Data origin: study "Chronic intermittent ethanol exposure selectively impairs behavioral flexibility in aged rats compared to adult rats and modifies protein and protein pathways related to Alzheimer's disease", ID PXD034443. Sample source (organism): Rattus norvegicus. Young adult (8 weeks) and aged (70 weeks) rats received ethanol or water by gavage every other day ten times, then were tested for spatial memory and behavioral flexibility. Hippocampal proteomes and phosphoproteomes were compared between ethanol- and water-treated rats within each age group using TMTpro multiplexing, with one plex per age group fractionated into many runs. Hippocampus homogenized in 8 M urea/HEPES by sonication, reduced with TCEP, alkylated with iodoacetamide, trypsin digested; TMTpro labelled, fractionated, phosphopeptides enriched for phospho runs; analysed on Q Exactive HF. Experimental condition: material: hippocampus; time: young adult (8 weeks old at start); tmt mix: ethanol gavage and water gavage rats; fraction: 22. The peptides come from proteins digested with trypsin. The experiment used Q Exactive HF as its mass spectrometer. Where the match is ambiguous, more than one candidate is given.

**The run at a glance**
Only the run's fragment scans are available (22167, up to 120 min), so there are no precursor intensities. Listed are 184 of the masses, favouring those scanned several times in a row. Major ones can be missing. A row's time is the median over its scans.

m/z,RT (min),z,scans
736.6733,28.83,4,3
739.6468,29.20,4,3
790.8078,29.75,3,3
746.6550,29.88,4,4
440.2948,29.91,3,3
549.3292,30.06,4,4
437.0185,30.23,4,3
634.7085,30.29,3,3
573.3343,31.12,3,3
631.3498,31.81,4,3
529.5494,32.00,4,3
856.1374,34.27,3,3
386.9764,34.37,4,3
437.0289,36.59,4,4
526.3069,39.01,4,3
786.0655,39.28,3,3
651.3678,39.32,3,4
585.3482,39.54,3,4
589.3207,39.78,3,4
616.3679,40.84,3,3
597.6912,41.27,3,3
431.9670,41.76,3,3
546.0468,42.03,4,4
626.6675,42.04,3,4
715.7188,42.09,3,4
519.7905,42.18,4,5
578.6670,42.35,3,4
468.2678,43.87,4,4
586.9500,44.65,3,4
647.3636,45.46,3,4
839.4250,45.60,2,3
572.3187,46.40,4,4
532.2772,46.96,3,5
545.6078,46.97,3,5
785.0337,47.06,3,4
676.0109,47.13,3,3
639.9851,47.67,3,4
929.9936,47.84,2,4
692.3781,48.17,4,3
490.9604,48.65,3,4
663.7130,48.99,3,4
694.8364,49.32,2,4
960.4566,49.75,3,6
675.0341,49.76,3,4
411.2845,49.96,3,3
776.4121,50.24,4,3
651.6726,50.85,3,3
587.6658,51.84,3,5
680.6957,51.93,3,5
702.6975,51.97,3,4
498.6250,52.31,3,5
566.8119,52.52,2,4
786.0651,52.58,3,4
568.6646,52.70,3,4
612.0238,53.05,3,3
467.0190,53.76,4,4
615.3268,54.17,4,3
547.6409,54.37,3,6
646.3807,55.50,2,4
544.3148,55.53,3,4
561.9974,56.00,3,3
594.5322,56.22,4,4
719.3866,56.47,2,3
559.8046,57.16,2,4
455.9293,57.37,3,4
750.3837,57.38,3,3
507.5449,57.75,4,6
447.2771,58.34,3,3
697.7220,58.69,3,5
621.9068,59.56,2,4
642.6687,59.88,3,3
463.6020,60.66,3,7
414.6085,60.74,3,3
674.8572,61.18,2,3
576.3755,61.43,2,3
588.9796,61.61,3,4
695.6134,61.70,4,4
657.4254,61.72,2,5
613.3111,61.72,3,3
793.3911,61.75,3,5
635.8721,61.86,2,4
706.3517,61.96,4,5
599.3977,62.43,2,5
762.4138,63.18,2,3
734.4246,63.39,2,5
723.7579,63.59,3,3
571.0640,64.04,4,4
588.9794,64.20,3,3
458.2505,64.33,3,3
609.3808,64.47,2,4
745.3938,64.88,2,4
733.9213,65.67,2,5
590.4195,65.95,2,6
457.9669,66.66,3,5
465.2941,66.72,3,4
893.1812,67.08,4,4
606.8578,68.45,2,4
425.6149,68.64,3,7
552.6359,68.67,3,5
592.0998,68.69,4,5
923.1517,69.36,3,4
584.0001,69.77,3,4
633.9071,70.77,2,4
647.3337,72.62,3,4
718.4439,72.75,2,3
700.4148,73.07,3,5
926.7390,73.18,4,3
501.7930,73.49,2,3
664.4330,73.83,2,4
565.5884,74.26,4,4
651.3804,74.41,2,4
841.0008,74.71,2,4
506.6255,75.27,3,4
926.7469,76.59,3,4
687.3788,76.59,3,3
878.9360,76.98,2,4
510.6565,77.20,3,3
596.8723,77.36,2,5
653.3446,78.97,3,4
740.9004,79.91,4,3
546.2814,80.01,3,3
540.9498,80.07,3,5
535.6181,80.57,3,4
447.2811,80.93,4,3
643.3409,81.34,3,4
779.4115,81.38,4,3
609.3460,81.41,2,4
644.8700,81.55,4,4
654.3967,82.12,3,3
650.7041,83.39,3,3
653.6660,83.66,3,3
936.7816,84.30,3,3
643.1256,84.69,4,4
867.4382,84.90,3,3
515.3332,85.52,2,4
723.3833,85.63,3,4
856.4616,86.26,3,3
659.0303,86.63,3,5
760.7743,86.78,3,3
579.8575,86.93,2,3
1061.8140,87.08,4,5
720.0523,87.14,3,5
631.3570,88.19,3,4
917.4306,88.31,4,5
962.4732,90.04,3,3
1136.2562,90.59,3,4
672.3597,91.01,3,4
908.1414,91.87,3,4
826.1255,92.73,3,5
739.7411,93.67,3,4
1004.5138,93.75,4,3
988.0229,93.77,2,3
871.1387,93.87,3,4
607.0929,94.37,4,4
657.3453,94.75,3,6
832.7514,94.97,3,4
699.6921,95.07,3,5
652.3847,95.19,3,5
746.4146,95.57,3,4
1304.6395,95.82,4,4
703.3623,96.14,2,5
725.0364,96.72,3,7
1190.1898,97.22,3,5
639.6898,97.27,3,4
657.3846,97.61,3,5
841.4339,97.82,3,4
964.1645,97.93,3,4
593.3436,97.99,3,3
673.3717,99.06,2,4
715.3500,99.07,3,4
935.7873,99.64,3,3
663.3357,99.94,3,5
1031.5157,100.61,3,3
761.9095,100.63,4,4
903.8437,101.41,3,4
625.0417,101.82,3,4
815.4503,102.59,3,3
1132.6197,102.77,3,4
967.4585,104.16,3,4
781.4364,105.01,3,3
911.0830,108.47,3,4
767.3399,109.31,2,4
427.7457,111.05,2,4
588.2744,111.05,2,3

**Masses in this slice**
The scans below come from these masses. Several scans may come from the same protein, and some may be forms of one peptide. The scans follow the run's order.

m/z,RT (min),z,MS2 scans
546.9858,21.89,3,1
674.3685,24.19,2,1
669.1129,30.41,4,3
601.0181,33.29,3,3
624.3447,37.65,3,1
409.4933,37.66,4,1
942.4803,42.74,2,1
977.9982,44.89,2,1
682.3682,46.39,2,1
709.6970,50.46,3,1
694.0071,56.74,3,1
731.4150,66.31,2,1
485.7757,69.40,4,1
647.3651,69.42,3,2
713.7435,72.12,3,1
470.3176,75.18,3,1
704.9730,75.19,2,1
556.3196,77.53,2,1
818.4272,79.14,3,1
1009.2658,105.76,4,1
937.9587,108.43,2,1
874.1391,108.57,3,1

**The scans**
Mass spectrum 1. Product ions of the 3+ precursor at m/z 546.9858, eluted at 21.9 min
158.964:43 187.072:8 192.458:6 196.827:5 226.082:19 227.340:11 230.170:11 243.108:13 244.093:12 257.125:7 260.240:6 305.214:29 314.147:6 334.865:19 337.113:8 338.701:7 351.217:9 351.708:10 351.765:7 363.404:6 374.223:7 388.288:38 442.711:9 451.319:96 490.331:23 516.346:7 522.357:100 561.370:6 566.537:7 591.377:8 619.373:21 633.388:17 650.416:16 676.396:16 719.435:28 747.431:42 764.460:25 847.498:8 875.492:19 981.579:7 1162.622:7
Possible peptides:
1) K(+304.21)GEGAQNQAK(+304.21), 98%
From: Ribosome-binding protein 1 (Rrbp1, F1M853)
Ion assignments:
187.072,int. GE
226.082,int. GEG-H2O
243.108,int. QN
244.093,int. GEG
257.125,int. GAQ
305.214,tag ion
314.147,int. AQN
338.701,b4(2+)
374.223,b5(2+)
451.319,y1
490.331,b2
522.357,y2
591.377,a3
619.373,b3
633.388,y3-NH3
650.416,y3
676.396,b4
719.435,a5
747.431,b5
764.460,y4
847.498,a6
875.492,b6

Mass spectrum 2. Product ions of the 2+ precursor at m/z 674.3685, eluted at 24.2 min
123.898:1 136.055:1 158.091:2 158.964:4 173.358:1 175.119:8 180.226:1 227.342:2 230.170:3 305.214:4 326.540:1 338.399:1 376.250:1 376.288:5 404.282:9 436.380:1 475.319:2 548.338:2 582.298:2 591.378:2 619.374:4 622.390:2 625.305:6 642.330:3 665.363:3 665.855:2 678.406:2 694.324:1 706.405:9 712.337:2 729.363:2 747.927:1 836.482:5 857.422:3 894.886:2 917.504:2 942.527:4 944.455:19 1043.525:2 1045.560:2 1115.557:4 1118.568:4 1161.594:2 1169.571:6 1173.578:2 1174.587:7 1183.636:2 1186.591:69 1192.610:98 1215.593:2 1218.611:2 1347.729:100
Possible peptides:
1) (+304.21)-VSGASPGGQQR, 99%
From: Synapsin-1 (Syn1, P09951)
Ion assignments:
158.091,y1-NH3
175.119,y1
305.214,tag ion
376.288,a1
404.282,b1
548.338,b3
591.378,a4
619.374,b4
625.305,y6-NH3
642.330,y6
665.363,prec-H2O(2+)
665.855,prec-NH3(2+)
678.406,a5
706.405,b5
712.337,y7-NH3
729.363,y7
857.422,y9
917.504,b8
944.455,y10
1045.560,b9
1347.729,prec

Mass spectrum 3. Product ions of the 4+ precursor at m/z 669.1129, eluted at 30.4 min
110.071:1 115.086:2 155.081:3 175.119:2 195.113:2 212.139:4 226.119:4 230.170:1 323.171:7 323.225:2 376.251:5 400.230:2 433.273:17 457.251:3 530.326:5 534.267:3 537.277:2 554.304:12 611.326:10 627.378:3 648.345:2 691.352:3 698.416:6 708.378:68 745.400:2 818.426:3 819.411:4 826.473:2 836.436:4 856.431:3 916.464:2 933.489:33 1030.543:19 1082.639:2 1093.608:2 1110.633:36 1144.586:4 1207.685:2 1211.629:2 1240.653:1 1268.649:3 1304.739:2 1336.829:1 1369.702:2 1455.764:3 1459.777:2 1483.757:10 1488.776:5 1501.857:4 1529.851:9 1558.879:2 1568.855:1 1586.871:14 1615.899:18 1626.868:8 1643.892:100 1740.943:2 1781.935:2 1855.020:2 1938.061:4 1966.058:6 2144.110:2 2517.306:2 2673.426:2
Possible peptides:
1) (+304.21)-AGPPAQQRPPPQGGPPQPGPGPQR, 99%
From: Synapsin-1 (Syn1, P09951)
Ion assignments:
155.081,int. GP
175.119,y1
195.113,int. PP
226.119,int. PQ
323.171,int. PPQ
376.251,b1
400.230,y3
433.273,b2
457.251,y4
530.326,b3
534.267,int. PPPQGG
537.277,y5-NH3
554.304,y5
611.326,y6
627.378,b4
691.352,y7-NH3
698.416,b5
708.378,y7
819.411,y8-NH3
826.473,b6
836.436,y8
916.464,y9-NH3
933.489,y9
1030.543,y10
1082.639,a8
1093.608,b8-NH3
1110.633,b8
1144.586,y12
1207.685,b9
1304.739,b10
1369.702,y14
1501.857,a12
1529.851,b12
1558.879,a13
1568.855,b13-H2O
1586.871,b13
1615.899,a14
1626.868,b14-NH3
1643.892,b14
1740.943,b15
1938.061,a17
1966.058,b17
2144.110,y21
2673.426,prec

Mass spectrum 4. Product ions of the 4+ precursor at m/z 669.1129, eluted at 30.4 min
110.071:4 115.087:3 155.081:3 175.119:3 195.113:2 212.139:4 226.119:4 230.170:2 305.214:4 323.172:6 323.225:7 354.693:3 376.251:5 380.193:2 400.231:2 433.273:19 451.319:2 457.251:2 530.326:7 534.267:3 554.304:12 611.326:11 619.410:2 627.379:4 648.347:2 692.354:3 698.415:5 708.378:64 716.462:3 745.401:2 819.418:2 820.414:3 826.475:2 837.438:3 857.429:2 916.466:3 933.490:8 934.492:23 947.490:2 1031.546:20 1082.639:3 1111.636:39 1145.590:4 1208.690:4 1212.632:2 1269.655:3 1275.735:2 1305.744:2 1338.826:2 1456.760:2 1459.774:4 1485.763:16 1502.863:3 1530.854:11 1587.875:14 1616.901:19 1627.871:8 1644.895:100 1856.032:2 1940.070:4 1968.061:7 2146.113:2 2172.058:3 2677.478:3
Same precursor as scan 3 and at about the same time. Recurring here: that scan's b6, y1, y3, y4, y5, y6, y7 and y9.
Possible peptides:
1) (+304.21)-AGPPAQQRPPPQGGPPQPGPGPQR, 99%
From: Synapsin-1 (Syn1, P09951)
Ion assignments:
175.119,y1
305.214,tag ion
323.172,int. PPQ
354.693,y7(2+)
376.251,b1
380.193,int. PPQG
400.231,y3
433.273,b2
457.251,y4
530.326,b3
534.267,int. PPPQGG
554.304,y5
611.326,y6
627.379,b4
698.415,b5
708.378,y7
819.418,y8-NH3
826.475,b6
916.466,y9-NH3
933.490,y9

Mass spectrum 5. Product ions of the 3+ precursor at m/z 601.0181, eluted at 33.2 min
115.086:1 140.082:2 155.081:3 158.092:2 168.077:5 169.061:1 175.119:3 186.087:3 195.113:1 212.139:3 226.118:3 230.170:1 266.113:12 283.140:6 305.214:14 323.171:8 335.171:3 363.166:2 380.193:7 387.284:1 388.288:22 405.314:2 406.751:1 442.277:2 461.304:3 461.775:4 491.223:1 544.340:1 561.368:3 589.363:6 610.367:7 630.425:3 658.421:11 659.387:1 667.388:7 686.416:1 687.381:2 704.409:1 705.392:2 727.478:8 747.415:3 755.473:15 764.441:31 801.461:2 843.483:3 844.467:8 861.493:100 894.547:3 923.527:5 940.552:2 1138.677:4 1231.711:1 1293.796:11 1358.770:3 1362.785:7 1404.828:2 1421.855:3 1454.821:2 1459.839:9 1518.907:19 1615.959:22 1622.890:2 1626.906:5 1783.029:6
Possible peptides:
1) QGPPQK(+304.21)PPGPAGPIR, 99%
From: Synapsin-1 (Syn1, P09951)
Ion assignments:
155.081,int. GP
158.092,a2
168.077,b2-H2O
169.061,b2-NH3
175.119,y1
186.087,b2
195.113,int. PP
226.118,int. PQ
266.113,b3-NH3
283.140,b3
305.214,tag ion
323.171,int. PPQ
363.166,b4-NH3
380.193,b4
442.277,y4
461.775,b6-H2O(2+)
491.223,b5-NH3
561.368,int. QK(+304.21)
610.367,y6
658.421,int. PQK(+304.21)
667.388,y7
747.415,y8-NH3
755.473,int. PPQK(+304.21)
764.441,y8
844.467,y9-NH3
861.493,y9
923.527,b6-NH3
940.552,b6
1293.796,y10
1404.828,y11-NH3
1421.855,y11
1518.907,y12
1615.959,y13

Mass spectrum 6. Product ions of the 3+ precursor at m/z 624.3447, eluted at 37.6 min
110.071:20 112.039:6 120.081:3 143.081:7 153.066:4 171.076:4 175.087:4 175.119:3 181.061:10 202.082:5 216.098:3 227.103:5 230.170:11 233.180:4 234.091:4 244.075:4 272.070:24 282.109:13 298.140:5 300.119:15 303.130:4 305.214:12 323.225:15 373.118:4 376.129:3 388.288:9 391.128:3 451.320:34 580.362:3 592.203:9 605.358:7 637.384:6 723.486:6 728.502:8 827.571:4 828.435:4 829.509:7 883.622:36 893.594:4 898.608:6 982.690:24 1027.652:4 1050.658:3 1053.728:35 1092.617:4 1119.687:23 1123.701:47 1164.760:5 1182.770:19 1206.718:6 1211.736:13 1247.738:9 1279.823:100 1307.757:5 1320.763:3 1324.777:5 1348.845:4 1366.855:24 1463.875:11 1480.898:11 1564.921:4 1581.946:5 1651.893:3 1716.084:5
Possible peptides:
1) (+42.01)-SC(+57.02)TNSPEAVK(+304.21)K(+304.21), 99%
From: Protein MON2 homolog (Mon2, D3ZCG3)
Ion assignments:
202.082,int. NS
216.098,int. TN
227.103,int. PE
272.070,b2-H2O
298.140,int. PEA
303.130,int. TNS
305.214,tag ion
373.118,b3-H2O
376.129,int. C(+57.02)TN
391.128,b3
451.320,y1
592.203,b5
829.509,int. PEAVK(+304.21)
883.622,y2
982.690,y3
1053.728,y4
1164.760,y5-H2O
1182.770,y5
1279.823,y6
1348.845,y7-H2O
1366.855,y7
1463.875,y8-NH3
1480.898,y8
1564.921,y9-NH3
1581.946,y9

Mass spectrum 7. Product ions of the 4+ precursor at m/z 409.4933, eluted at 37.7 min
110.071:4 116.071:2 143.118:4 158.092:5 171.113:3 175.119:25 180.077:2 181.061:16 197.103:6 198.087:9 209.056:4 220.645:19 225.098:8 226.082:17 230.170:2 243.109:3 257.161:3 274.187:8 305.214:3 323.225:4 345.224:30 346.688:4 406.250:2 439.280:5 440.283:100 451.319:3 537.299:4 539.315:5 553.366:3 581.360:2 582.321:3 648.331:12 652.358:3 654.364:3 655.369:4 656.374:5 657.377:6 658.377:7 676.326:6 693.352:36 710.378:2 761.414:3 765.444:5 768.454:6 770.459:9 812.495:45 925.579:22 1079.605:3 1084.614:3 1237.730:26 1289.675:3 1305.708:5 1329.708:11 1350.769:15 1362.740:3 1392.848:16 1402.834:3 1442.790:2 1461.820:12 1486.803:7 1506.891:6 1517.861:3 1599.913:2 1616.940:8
Possible peptides: no reliable match

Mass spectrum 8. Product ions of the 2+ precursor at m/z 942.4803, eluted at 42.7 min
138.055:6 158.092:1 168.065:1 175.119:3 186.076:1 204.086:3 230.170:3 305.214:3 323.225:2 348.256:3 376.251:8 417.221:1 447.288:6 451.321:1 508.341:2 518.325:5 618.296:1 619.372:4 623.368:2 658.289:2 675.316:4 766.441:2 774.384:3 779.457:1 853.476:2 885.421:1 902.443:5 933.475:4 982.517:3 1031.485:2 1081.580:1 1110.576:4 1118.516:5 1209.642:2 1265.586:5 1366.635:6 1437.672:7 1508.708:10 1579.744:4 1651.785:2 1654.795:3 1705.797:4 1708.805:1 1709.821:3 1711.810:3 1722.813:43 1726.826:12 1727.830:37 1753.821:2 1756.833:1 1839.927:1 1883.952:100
Possible peptides:
1) (+304.21)-AAATFSEQVGGGSGGAGR, 99%
From: Synapsin-1 (Syn1, P09951)
Ion assignments:
158.092,y1-NH3
175.119,y1
305.214,tag ion
348.256,a1
376.251,b1
417.221,y5
447.288,b2
518.325,b3
618.296,y8
619.372,b4
658.289,y9-NH3
675.316,y9
766.441,b5
774.384,y10
853.476,b6
885.421,y11-NH3
902.443,y11
933.475,prec-H2O(2+)
982.517,b7
1031.485,y12
1110.576,b8
1118.516,y13
1209.642,b9
1265.586,y14
1366.635,y15
1437.672,y16
1508.708,y17
1883.952,prec

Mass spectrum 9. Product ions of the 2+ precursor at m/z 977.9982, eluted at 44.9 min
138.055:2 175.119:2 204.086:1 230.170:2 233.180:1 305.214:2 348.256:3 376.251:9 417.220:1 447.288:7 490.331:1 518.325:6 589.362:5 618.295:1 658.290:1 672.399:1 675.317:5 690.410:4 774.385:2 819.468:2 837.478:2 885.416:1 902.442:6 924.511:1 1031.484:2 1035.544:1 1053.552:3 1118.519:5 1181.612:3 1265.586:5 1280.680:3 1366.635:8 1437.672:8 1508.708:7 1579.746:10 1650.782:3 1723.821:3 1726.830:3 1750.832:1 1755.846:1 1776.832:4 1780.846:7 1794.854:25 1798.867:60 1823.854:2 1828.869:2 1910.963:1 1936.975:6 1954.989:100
Relative to scan 8, the neutral mass is about 71.04 Da heavier. The peaks in common include scan 8's y10, y11, y12, y13, y14, y15, y16 and y17. Moved by the same mass: scan 8's b4 to 690.410 (b5 here), b5 to 837.478 (b6 here), b6 to 924.511 (b7 here), b7 to 1053.552 (b8 here), b8 to 1181.612 (b9 here).
Possible peptides:
1) (+304.21)-AAAATFSEQVGGGSGGAGR, 99%
From: Synapsin-1 (Syn1, P09951)
Ion assignments:
175.119,y1
305.214,tag ion
348.256,a1
376.251,b1
417.220,y5
447.288,b2
490.331,a3
518.325,b3
589.362,b4
618.295,y8
658.290,y9-NH3
672.399,b5-H2O
675.317,y9
690.410,b5
774.385,y10
819.468,b6-H2O
837.478,b6
885.416,y11-NH3
902.442,y11
924.511,b7
1031.484,y12
1035.544,b8-H2O
1053.552,b8
1118.519,y13
1181.612,b9
1265.586,y14
1280.680,b10
1366.635,y15
1437.672,y16
1508.708,y17
1579.746,y18
1954.989,prec

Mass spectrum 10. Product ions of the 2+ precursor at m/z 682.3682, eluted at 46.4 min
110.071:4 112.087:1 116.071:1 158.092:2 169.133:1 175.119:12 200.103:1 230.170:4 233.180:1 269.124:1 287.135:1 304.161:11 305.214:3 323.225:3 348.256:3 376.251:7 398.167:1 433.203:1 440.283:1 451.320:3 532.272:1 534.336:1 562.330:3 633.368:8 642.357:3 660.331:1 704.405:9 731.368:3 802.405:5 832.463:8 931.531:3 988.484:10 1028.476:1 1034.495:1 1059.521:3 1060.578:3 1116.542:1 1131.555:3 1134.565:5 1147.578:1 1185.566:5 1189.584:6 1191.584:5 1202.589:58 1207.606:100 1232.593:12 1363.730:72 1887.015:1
Possible peptides:
1) (+304.21)-AWAAQVEER, 99%
From: Coiled-coil domain containing 177 (Ccdc177, D4A8V2)
Ion assignments:
112.087,immonium R-NH3
158.092,y1-NH3
175.119,y1
287.135,y2-NH3
304.161,y2
305.214,tag ion
348.256,a1
376.251,b1
433.203,y3
532.272,y4
534.336,a2
562.330,b2
633.368,b3
660.331,y5
704.405,b4
731.368,y6
802.405,y7
832.463,b5
931.531,b6
988.484,y8
1060.578,b7
1363.730,prec

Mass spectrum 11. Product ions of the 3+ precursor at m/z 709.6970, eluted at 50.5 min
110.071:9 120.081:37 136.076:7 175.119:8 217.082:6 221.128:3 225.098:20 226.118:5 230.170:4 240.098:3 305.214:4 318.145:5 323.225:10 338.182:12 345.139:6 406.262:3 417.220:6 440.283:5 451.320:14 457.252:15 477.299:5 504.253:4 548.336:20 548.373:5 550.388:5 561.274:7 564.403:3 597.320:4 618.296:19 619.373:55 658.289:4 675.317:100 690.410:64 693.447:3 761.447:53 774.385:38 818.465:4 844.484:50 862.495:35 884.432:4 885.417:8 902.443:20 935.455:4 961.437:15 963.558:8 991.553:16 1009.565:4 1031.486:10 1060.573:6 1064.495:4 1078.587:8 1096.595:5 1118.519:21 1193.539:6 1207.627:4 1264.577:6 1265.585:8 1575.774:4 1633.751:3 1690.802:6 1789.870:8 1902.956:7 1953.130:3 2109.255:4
Against scan 9, the neutral mass is about 172.09 Da heavier. The peaks in common include scan 9's y5, y8, y9, y10, y11, y12, y13 and y14. Moved by the same mass: that scan's b1 to 548.336 (b3 here), b2 to 619.373 (b4 here), b3 to 690.410 (b5 here), b4 to 761.447 (b6 here), b5 to 862.495 (b7 here).
Possible peptides:
1) (+304.21)-TAAAAATFSEQVGGGSGGAGR, 99%
From: Synapsin-1 (Syn1, P09951)
Ion assignments:
120.081,immonium F
175.119,y1
217.082,int. SE
305.214,tag ion
345.139,int. SEQ
406.262,b1
417.220,y5
477.299,b2
504.253,y6
548.336,b3
561.274,y7
618.296,y8
619.373,b4
658.289,y9-NH3
675.317,y9
690.410,b5
761.447,b6
774.385,y10
844.484,b7-H2O
862.495,b7
884.432,y11-H2O
885.417,y11-NH3
902.443,y11
991.553,b8-H2O
1009.565,b8
1031.486,y12
1078.587,b9-H2O
1096.595,b9
1118.519,y13
1207.627,b10-H2O
1265.585,y14
1633.751,y19-NH3

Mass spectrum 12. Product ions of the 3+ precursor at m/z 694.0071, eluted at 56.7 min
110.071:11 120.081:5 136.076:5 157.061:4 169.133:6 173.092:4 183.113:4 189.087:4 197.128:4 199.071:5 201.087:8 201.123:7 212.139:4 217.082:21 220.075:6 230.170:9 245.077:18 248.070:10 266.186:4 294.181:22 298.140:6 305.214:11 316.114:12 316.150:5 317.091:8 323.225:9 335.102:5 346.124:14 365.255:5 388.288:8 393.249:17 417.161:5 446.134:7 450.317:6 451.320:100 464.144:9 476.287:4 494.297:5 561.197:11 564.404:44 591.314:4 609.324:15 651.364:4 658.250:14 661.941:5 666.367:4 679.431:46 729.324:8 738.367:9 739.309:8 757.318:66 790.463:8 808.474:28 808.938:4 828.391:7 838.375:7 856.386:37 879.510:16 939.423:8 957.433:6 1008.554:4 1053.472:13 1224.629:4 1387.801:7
Possible peptides:
1) C(+57.02)SSEPPVVTDEAEDLK(+304.21), 99%
From: Protein MON2 homolog (Mon2, D3ZCG3)
Ion assignments:
169.133,int. PV-CO
173.092,int. EA-CO
183.113,int. VT-H2O
189.087,int. SE-CO
197.128,int. PV
199.071,int. SE-H2O
201.087,int. EA
201.123,int. VT
217.082,int. SE
220.075,a2
245.077,int. DE
248.070,b2
294.181,int. PPV
298.140,int. VTD-H2O
305.214,tag ion
316.114,int. DEA
316.150,int. VTD
317.091,b3-H2O
335.102,b3
346.124,int. TDE
393.249,int. PPVV
417.161,int. TDEA
446.134,b4-H2O
451.320,y1
464.144,b4
494.297,int. PPVVT
561.197,b5
564.404,y2
609.324,int. PPVVTD
658.250,b6
679.431,y3
729.324,a7
739.309,b7-H2O
757.318,b7
790.463,y4-H2O
808.474,y4
808.938,y12(2+)
828.391,a8
838.375,b8-H2O
856.386,b8
879.510,y5
939.423,b9-H2O
957.433,b9
1008.554,y6
1224.629,y8

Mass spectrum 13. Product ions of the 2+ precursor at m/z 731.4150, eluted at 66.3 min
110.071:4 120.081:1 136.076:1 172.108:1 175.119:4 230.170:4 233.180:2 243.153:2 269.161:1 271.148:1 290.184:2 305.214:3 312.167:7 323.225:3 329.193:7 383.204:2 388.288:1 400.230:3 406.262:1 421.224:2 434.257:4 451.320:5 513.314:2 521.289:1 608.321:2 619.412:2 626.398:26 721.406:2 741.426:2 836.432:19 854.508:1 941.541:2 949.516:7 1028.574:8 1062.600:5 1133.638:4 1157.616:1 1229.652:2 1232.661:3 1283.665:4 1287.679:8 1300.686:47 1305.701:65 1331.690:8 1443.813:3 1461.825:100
Possible peptides:
1) (+304.21)-ESSLDILAPGR, 99%
From: Pleckstrin homology domain-containing family G member 5 (Plekhg5, Q6RFZ7)
Ion assignments:
175.119,y1
305.214,tag ion
312.167,y3-NH3
329.193,y3
383.204,y4-NH3
400.230,y4
406.262,a1
434.257,b1
513.314,y5
521.289,b2
608.321,b3
626.398,y6
721.406,b4
741.426,y7
836.432,b5
854.508,y8
941.541,y9
949.516,b6
1028.574,y10
1062.600,b7
1133.638,b8
1461.825,prec

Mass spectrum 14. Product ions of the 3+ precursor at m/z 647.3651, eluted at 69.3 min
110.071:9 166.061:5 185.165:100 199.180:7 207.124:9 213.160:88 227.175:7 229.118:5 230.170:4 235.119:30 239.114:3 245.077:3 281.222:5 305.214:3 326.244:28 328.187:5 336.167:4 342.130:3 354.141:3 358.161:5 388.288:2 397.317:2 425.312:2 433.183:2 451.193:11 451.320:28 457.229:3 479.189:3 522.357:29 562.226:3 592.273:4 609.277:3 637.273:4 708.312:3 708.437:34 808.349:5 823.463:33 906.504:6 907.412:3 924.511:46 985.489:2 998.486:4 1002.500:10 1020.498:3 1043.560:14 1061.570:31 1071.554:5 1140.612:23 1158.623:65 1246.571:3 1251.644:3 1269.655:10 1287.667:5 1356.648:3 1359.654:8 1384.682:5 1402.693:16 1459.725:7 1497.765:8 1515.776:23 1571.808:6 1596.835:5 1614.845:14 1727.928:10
Possible peptides:
1) VLLVIDEPHTDWAK(+304.21), 99%
From: Synapsin-1 (Syn1, P09951)
Ion assignments:
110.071,immonium H
185.165,a2
199.180,int. LL-CO
207.124,int. PH-CO
213.160,b2
227.175,int. LL
229.118,int. ID
235.119,int. PH
239.114,int. HT
245.077,int. DE
305.214,tag ion
326.244,b3
328.187,int. VID
336.167,int. PHT
342.130,int. DEP
354.141,int. HTD
358.161,int. IDE
397.317,a4
425.312,b4
451.193,int. PHTD
451.320,y1
457.229,int. VIDE
479.189,int. DEPH
522.357,y2
637.273,int. PHTDW
708.312,int. PHTDWA
708.437,y3
823.463,y4
906.504,y5-H2O
924.511,y5
1043.560,y6-H2O
1061.570,y6
1140.612,y7-H2O
1158.623,y7
1269.655,y8-H2O
1287.667,y8
1384.682,y9-H2O
1402.693,y9
1497.765,y10-H2O
1515.776,y10
1596.835,y11-H2O
1614.845,y11
1727.928,y12

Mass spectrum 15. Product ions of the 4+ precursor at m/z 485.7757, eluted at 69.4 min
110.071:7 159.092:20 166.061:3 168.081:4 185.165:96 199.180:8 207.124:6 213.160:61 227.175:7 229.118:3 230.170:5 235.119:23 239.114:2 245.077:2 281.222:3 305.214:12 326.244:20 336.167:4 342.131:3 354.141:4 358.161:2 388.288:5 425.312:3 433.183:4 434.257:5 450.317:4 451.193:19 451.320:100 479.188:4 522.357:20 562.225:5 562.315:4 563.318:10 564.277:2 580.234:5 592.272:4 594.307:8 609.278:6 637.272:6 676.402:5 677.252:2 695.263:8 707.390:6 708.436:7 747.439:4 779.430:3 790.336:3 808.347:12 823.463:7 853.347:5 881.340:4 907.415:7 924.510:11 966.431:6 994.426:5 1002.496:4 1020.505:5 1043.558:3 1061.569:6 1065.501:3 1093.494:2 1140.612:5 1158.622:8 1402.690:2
Same neutral mass as scan 14, at another charge and at about the same time. Shared peaks include scan 14's y1, y2, y3, y4, y5, y6, y7 and y9.
Possible peptides:
1) VLLVIDEPHTDWAK(+304.21), 99%
From: Synapsin-1 (Syn1, P09951)
Ion assignments:
110.071,immonium H
159.092,immonium W
185.165,a2
199.180,int. LL-CO
207.124,int. PH-CO
213.160,b2
227.175,int. LL
229.118,int. ID
235.119,int. PH
239.114,int. HT
245.077,int. DE
305.214,tag ion
326.244,b3
336.167,int. PHT
342.131,int. DEP
354.141,int. HTD
358.161,int. IDE
425.312,b4
451.193,int. PHTD
451.320,y1
479.188,int. DEPH
522.357,y2
637.272,int. PHTDW
708.436,y3
823.463,y4
924.510,y5
1043.558,y6-H2O
1061.569,y6
1140.612,y7-H2O
1158.622,y7
1402.690,y9

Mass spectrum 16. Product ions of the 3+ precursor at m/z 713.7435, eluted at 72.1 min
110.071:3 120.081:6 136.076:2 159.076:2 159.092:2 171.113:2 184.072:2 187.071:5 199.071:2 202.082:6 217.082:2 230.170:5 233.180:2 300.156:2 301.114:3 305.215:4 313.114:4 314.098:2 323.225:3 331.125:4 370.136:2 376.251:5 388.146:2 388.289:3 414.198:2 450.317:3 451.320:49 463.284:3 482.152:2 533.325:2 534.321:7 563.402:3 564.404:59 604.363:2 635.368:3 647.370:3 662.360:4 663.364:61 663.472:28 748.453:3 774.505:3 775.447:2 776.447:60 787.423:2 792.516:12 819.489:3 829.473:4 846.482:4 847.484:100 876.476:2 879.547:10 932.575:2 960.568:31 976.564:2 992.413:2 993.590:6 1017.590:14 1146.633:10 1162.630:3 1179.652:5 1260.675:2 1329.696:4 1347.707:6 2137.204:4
Possible peptides:
1) (+304.21)-ASAELALGENSEVLK(+304.21), 99%
From: Aspartate aminotransferase, mitochondrial (Got2, P00507)
Ion assignments:
159.076,int. SA
171.113,int. LG
184.072,int. NS-H2O
187.071,int. GE
199.071,int. SE-H2O
202.082,int. NS
217.082,int. SE
300.156,int. LGE
301.114,int. GEN
305.215,tag ion
313.114,int. ENS-H2O
331.125,int. ENS
376.251,b1
388.146,int. GENS
414.198,int. LGEN
451.320,y1
463.284,b2
534.321,b3
564.404,y2
635.368,a4
663.364,b4
663.472,y3
748.453,a5
774.505,y4-H2O
776.447,b5
792.516,y4
819.489,a6
829.473,b6-H2O
847.484,b6
879.547,y5
932.575,a7
960.568,b7
976.564,y6-NH3
993.590,y6
1017.590,b8
1146.633,b9
1162.630,y8-NH3
1179.652,y8
1260.675,b10
1329.696,b11-H2O
1347.707,b11

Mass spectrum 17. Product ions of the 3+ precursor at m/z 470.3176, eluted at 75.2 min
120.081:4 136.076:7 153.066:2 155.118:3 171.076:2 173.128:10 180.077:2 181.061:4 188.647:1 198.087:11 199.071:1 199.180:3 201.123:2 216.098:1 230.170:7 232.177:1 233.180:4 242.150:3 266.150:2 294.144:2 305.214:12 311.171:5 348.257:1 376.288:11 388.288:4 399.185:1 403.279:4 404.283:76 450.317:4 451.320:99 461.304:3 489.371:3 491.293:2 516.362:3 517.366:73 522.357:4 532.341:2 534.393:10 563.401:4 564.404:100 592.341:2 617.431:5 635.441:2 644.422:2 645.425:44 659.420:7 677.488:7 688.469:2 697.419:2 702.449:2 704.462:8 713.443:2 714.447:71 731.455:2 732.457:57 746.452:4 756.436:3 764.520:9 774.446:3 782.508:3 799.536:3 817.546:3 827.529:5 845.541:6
Possible peptides:
1) (+304.21)-VLQSIIK(+304.21), 90%
2) (+304.21)-VLQSLLK(+304.21), 5%
The sequence fits with Ile and with Leu.
From: Protein MON2 homolog (Mon2, D3ZCG3)
Ion assignments, taking the likeliest candidate:
173.128,int. SI-CO
198.087,int. QS-H2O
201.123,int. SI
216.098,int. QS
242.150,int. LQ
305.214,tag ion
376.288,a1
404.283,b1
451.320,y1
489.371,a2
517.366,b2
564.404,y2
617.431,a3
645.425,b3
677.488,y3
704.462,a4
714.447,b4-H2O
732.457,b4
764.520,y4
817.546,a5
827.529,b5-H2O
845.541,b5

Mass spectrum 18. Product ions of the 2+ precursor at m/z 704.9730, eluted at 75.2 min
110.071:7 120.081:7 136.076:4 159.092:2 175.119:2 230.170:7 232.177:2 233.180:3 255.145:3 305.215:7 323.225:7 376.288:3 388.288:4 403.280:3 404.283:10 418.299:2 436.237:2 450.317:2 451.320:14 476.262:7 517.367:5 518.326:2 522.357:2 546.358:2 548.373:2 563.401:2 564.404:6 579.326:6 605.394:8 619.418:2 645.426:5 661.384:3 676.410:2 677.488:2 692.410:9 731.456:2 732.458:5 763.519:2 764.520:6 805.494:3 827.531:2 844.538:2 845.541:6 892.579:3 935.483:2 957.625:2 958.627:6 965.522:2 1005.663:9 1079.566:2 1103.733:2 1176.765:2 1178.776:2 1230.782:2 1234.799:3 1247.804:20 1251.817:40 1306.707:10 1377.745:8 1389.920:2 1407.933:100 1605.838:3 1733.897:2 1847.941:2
Same neutral mass as scan 17, in a different charge state and at about the same time. The peaks in common include that scan's b2, b3, b4, b5, y1, y2, y3 and y4.
Possible peptides:
1) (+304.21)-VLQSIIK(+304.21), 90%
2) (+304.21)-VLQSLLK(+304.21), 5%
The sequence fits with Ile and with Leu.
From: Protein MON2 homolog (Mon2, D3ZCG3)
Ion assignments, taking the likeliest candidate:
305.215,tag ion
376.288,a1
404.283,b1
451.320,y1
517.367,b2
564.404,y2
645.426,b3
677.488,y3
732.458,b4
764.520,y4
827.531,b5-H2O
845.541,b5
892.579,y5
958.627,b6
1005.663,y6

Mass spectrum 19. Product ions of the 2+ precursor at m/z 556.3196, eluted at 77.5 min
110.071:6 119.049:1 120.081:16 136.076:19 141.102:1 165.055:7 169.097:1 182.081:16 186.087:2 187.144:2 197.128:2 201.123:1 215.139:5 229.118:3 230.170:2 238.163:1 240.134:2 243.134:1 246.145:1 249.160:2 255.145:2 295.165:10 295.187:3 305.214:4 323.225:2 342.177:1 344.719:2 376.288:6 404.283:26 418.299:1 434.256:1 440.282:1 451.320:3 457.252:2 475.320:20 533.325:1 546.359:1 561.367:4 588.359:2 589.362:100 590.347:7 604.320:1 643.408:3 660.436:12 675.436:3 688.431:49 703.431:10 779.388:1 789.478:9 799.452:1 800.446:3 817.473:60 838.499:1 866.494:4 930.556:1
Possible peptides: none found

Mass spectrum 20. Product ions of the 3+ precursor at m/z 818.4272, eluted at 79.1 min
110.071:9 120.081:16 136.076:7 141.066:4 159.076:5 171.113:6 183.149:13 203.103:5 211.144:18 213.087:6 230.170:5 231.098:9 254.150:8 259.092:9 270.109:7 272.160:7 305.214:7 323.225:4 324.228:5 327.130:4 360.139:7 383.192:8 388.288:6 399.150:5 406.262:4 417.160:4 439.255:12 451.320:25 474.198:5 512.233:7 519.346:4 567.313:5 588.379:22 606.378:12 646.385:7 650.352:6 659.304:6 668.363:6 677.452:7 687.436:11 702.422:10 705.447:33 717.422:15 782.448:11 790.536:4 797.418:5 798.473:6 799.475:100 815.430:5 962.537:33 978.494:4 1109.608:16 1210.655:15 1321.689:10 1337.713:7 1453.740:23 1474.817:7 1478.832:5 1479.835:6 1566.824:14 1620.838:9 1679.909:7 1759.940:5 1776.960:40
Possible peptides:
1) LGTEEFPLIDQTFYPNHK(+304.21), 99%
From: Synapsin-1 (Syn1, P09951)
Ion assignments:
110.071,immonium H
120.081,immonium F
136.076,immonium Y
141.066,int. GT-H2O
159.076,int. GT
171.113,b2
183.149,int. PL-CO
203.103,int. TE-CO
211.144,int. PL
213.087,int. TE-H2O
231.098,int. TE
254.150,b3-H2O
259.092,int. EE
272.160,b3
305.214,tag ion
324.228,int. PLI
360.139,int. TEE
383.192,b4-H2O
417.160,int. GTEE
439.255,int. PLID
451.320,y1
512.233,b5-H2O
567.313,int. PLIDQ
588.379,y2
659.304,b6-H2O
668.363,int. PLIDQT
702.422,y3
782.448,y4-NH3
799.475,y4
962.537,y5
1109.608,y6
1210.655,y7
1321.689,y8-NH3
1453.740,y9
1566.824,y10
1679.909,y11
1759.940,y12-NH3
1776.960,y12

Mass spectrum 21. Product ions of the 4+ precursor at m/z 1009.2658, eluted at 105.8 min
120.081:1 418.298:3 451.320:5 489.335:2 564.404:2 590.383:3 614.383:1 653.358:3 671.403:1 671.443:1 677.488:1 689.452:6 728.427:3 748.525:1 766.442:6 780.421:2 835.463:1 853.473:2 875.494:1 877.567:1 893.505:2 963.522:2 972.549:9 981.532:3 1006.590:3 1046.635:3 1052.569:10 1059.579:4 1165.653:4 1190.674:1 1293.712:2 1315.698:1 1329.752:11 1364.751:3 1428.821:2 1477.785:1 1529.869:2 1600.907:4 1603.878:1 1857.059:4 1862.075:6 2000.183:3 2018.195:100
Possible peptides:
1) (+304.21)-ANYLSQALQAGTVWINC(+57.02)YDVFGAQSPFGGYK(+304.21), 99%
From: Aldehyde dehydrogenase, mitochondrial (Aldh2, P11884)
Ion assignments:
120.081,immonium F
451.320,y1
614.383,y2
653.358,b3
671.403,y3
728.427,y4
766.442,b4
835.463,b5-H2O
853.473,b5
875.494,y5
963.522,b6-H2O
972.549,y6
981.532,b6
1052.569,b7
1059.579,y7
1165.653,b8
1293.712,b9
1315.698,y10
1364.751,b10
1603.878,b13-H2O

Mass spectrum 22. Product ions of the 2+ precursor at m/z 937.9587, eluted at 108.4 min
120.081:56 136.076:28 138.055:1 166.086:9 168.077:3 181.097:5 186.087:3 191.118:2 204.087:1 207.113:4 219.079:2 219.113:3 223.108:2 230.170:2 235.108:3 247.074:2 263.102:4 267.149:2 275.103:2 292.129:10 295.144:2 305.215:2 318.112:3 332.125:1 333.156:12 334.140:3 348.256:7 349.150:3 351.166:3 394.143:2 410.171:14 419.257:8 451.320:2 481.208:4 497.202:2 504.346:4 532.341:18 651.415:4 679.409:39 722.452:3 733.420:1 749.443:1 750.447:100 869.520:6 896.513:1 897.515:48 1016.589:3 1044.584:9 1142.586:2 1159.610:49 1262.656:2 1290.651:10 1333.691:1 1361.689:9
Possible peptides:
1) (+304.21)-NLFAFFDMAYQGF, 99%
From: Aspartate aminotransferase, mitochondrial (Got2, P00507)
Ion assignments:
120.081,immonium F
136.076,immonium Y
166.086,y1
186.087,int. QG
191.118,int. FA-CO
207.113,int. AY-CO
219.079,int. DM-CO
219.113,int. FA
223.108,y2
235.108,int. AY
247.074,int. DM
263.102,int. FD
267.149,int. FF-CO
292.129,int. YQ
295.144,int. FF
305.215,tag ion
318.112,int. DMA
333.156,y3-H2O
334.140,y3-NH3
349.150,int. YQG
351.166,y3
394.143,int. FDM
410.171,int. FFD
419.257,b1
481.208,int. AFFD
497.202,y4-NH3
504.346,a2
532.341,b2
651.415,a3
679.409,b3
722.452,a4
733.420,b4-NH3
750.447,b4
869.520,a5
897.515,b5
1016.589,a6
1044.584,b6
1142.586,b7-NH3
1159.610,b7
1262.656,a8
1290.651,b8
1333.691,a9
1361.689,b9

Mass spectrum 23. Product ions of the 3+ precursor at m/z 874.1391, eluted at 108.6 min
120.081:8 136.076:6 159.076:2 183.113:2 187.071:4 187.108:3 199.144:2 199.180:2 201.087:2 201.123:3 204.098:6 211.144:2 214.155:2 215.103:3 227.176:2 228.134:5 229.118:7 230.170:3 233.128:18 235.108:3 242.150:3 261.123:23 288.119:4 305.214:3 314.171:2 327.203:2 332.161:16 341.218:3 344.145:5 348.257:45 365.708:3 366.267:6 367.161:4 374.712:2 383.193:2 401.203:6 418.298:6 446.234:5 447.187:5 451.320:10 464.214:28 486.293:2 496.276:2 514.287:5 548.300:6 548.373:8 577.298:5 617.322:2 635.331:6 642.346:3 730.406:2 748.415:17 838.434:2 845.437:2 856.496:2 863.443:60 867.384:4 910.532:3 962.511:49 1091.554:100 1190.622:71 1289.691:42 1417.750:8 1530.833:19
Possible peptides:
1) (+304.21)-NESIDVEVVQLISAEILPYAN, 99%
From: Protein MON2 homolog (Mon2, D3ZCG3)
Ion assignments:
136.076,immonium Y
159.076,int. SA
183.113,int. SI-H2O
187.071,y2-NH3
187.108,int. DV-CO
199.144,int. VV
199.180,int. LI-CO
201.087,int. AE
201.123,int. SI
204.098,y2
211.144,int. LP
214.155,int. QL-CO
215.103,int. DV
227.176,int. LI
228.134,int. VQ
229.118,int. ID
233.128,int. PY-CO
235.108,int. YA
242.150,int. QL
261.123,int. PY
288.119,int. SAE
305.214,tag ion
314.171,int. AEI
327.203,int. VVQ
332.161,int. PYA
341.218,int. VQL
344.145,int. DVE
367.161,y3
401.203,int. ISAE
447.187,y4-NH3
464.214,y4
548.300,b2
577.298,y5
617.322,b3-H2O
635.331,b3
730.406,b4-H2O
748.415,b4
845.437,b5-H2O
863.443,b5
962.511,b6
1091.554,b7
1190.622,b8
1289.691,b9
1417.750,b10
1530.833,b11

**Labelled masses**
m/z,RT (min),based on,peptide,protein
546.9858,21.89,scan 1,K(+304.21)GEGAQNQAK(+304.21),Rrbp1
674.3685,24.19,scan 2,(+304.21)-VSGASPGGQQR,Syn1
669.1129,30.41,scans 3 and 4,(+304.21)-AGPPAQQRPPPQGGPPQPGPGPQR,Syn1
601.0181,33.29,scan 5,QGPPQK(+304.21)PPGPAGPIR,Syn1
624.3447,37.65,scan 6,(+42.01)-SC(+57.02)TNSPEAVK(+304.21)K(+304.21),Mon2
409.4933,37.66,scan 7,unlabelled,-
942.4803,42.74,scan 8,(+304.21)-AAATFSEQVGGGSGGAGR,Syn1
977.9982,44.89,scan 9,(+304.21)-AAAATFSEQVGGGSGGAGR,Syn1
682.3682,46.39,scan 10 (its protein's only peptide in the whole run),(+304.21)-AWAAQVEER,Ccdc177 (rests on one peptide)
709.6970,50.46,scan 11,(+304.21)-TAAAAATFSEQVGGGSGGAGR,Syn1
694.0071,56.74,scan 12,C(+57.02)SSEPPVVTDEAEDLK(+304.21),Mon2
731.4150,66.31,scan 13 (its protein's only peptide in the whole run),(+304.21)-ESSLDILAPGR,Plekhg5 (rests on one peptide)
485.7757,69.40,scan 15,VLLVIDEPHTDWAK(+304.21),Syn1
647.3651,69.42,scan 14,VLLVIDEPHTDWAK(+304.21),Syn1
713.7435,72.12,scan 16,(+304.21)-ASAELALGENSEVLK(+304.21),Got2
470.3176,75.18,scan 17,(+304.21)-VLQSIIK(+304.21),Mon2
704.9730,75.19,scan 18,(+304.21)-VLQSIIK(+304.21),Mon2
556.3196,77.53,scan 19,unlabelled,-
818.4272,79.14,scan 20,LGTEEFPLIDQTFYPNHK(+304.21),Syn1
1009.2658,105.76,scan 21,(+304.21)-ANYLSQALQAGTVWINC(+57.02)YDVFGAQSPFGGYK(+304.21),Aldh2
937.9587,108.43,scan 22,(+304.21)-NLFAFFDMAYQGF,Got2
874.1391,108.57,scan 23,(+304.21)-NESIDVEVVQLISAEILPYAN,Mon2

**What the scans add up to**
- Scans 2, 3, 4, 5, 8, 9, 11, 14, 15 and 20: 8 peptides of Synapsin-1 (Syn1, P09951). These scans cover residues 88-108, 115-128, 239-256, 451-474 and 575-600 of its 704 residues.
- Scans 6, 12, 17, 18 and 23: 4 peptides of Protein MON2 homolog (Mon2, D3ZCG3). These scans cover residues 2-12, 1221-1236, 1433-1439 and 1517-1537 of its 1715 residues.
- Scans 16 and 22: 2 peptides of Aspartate aminotransferase, mitochondrial (Got2, P00507). These scans cover residues 108-122 and 237-249 of its 430 residues.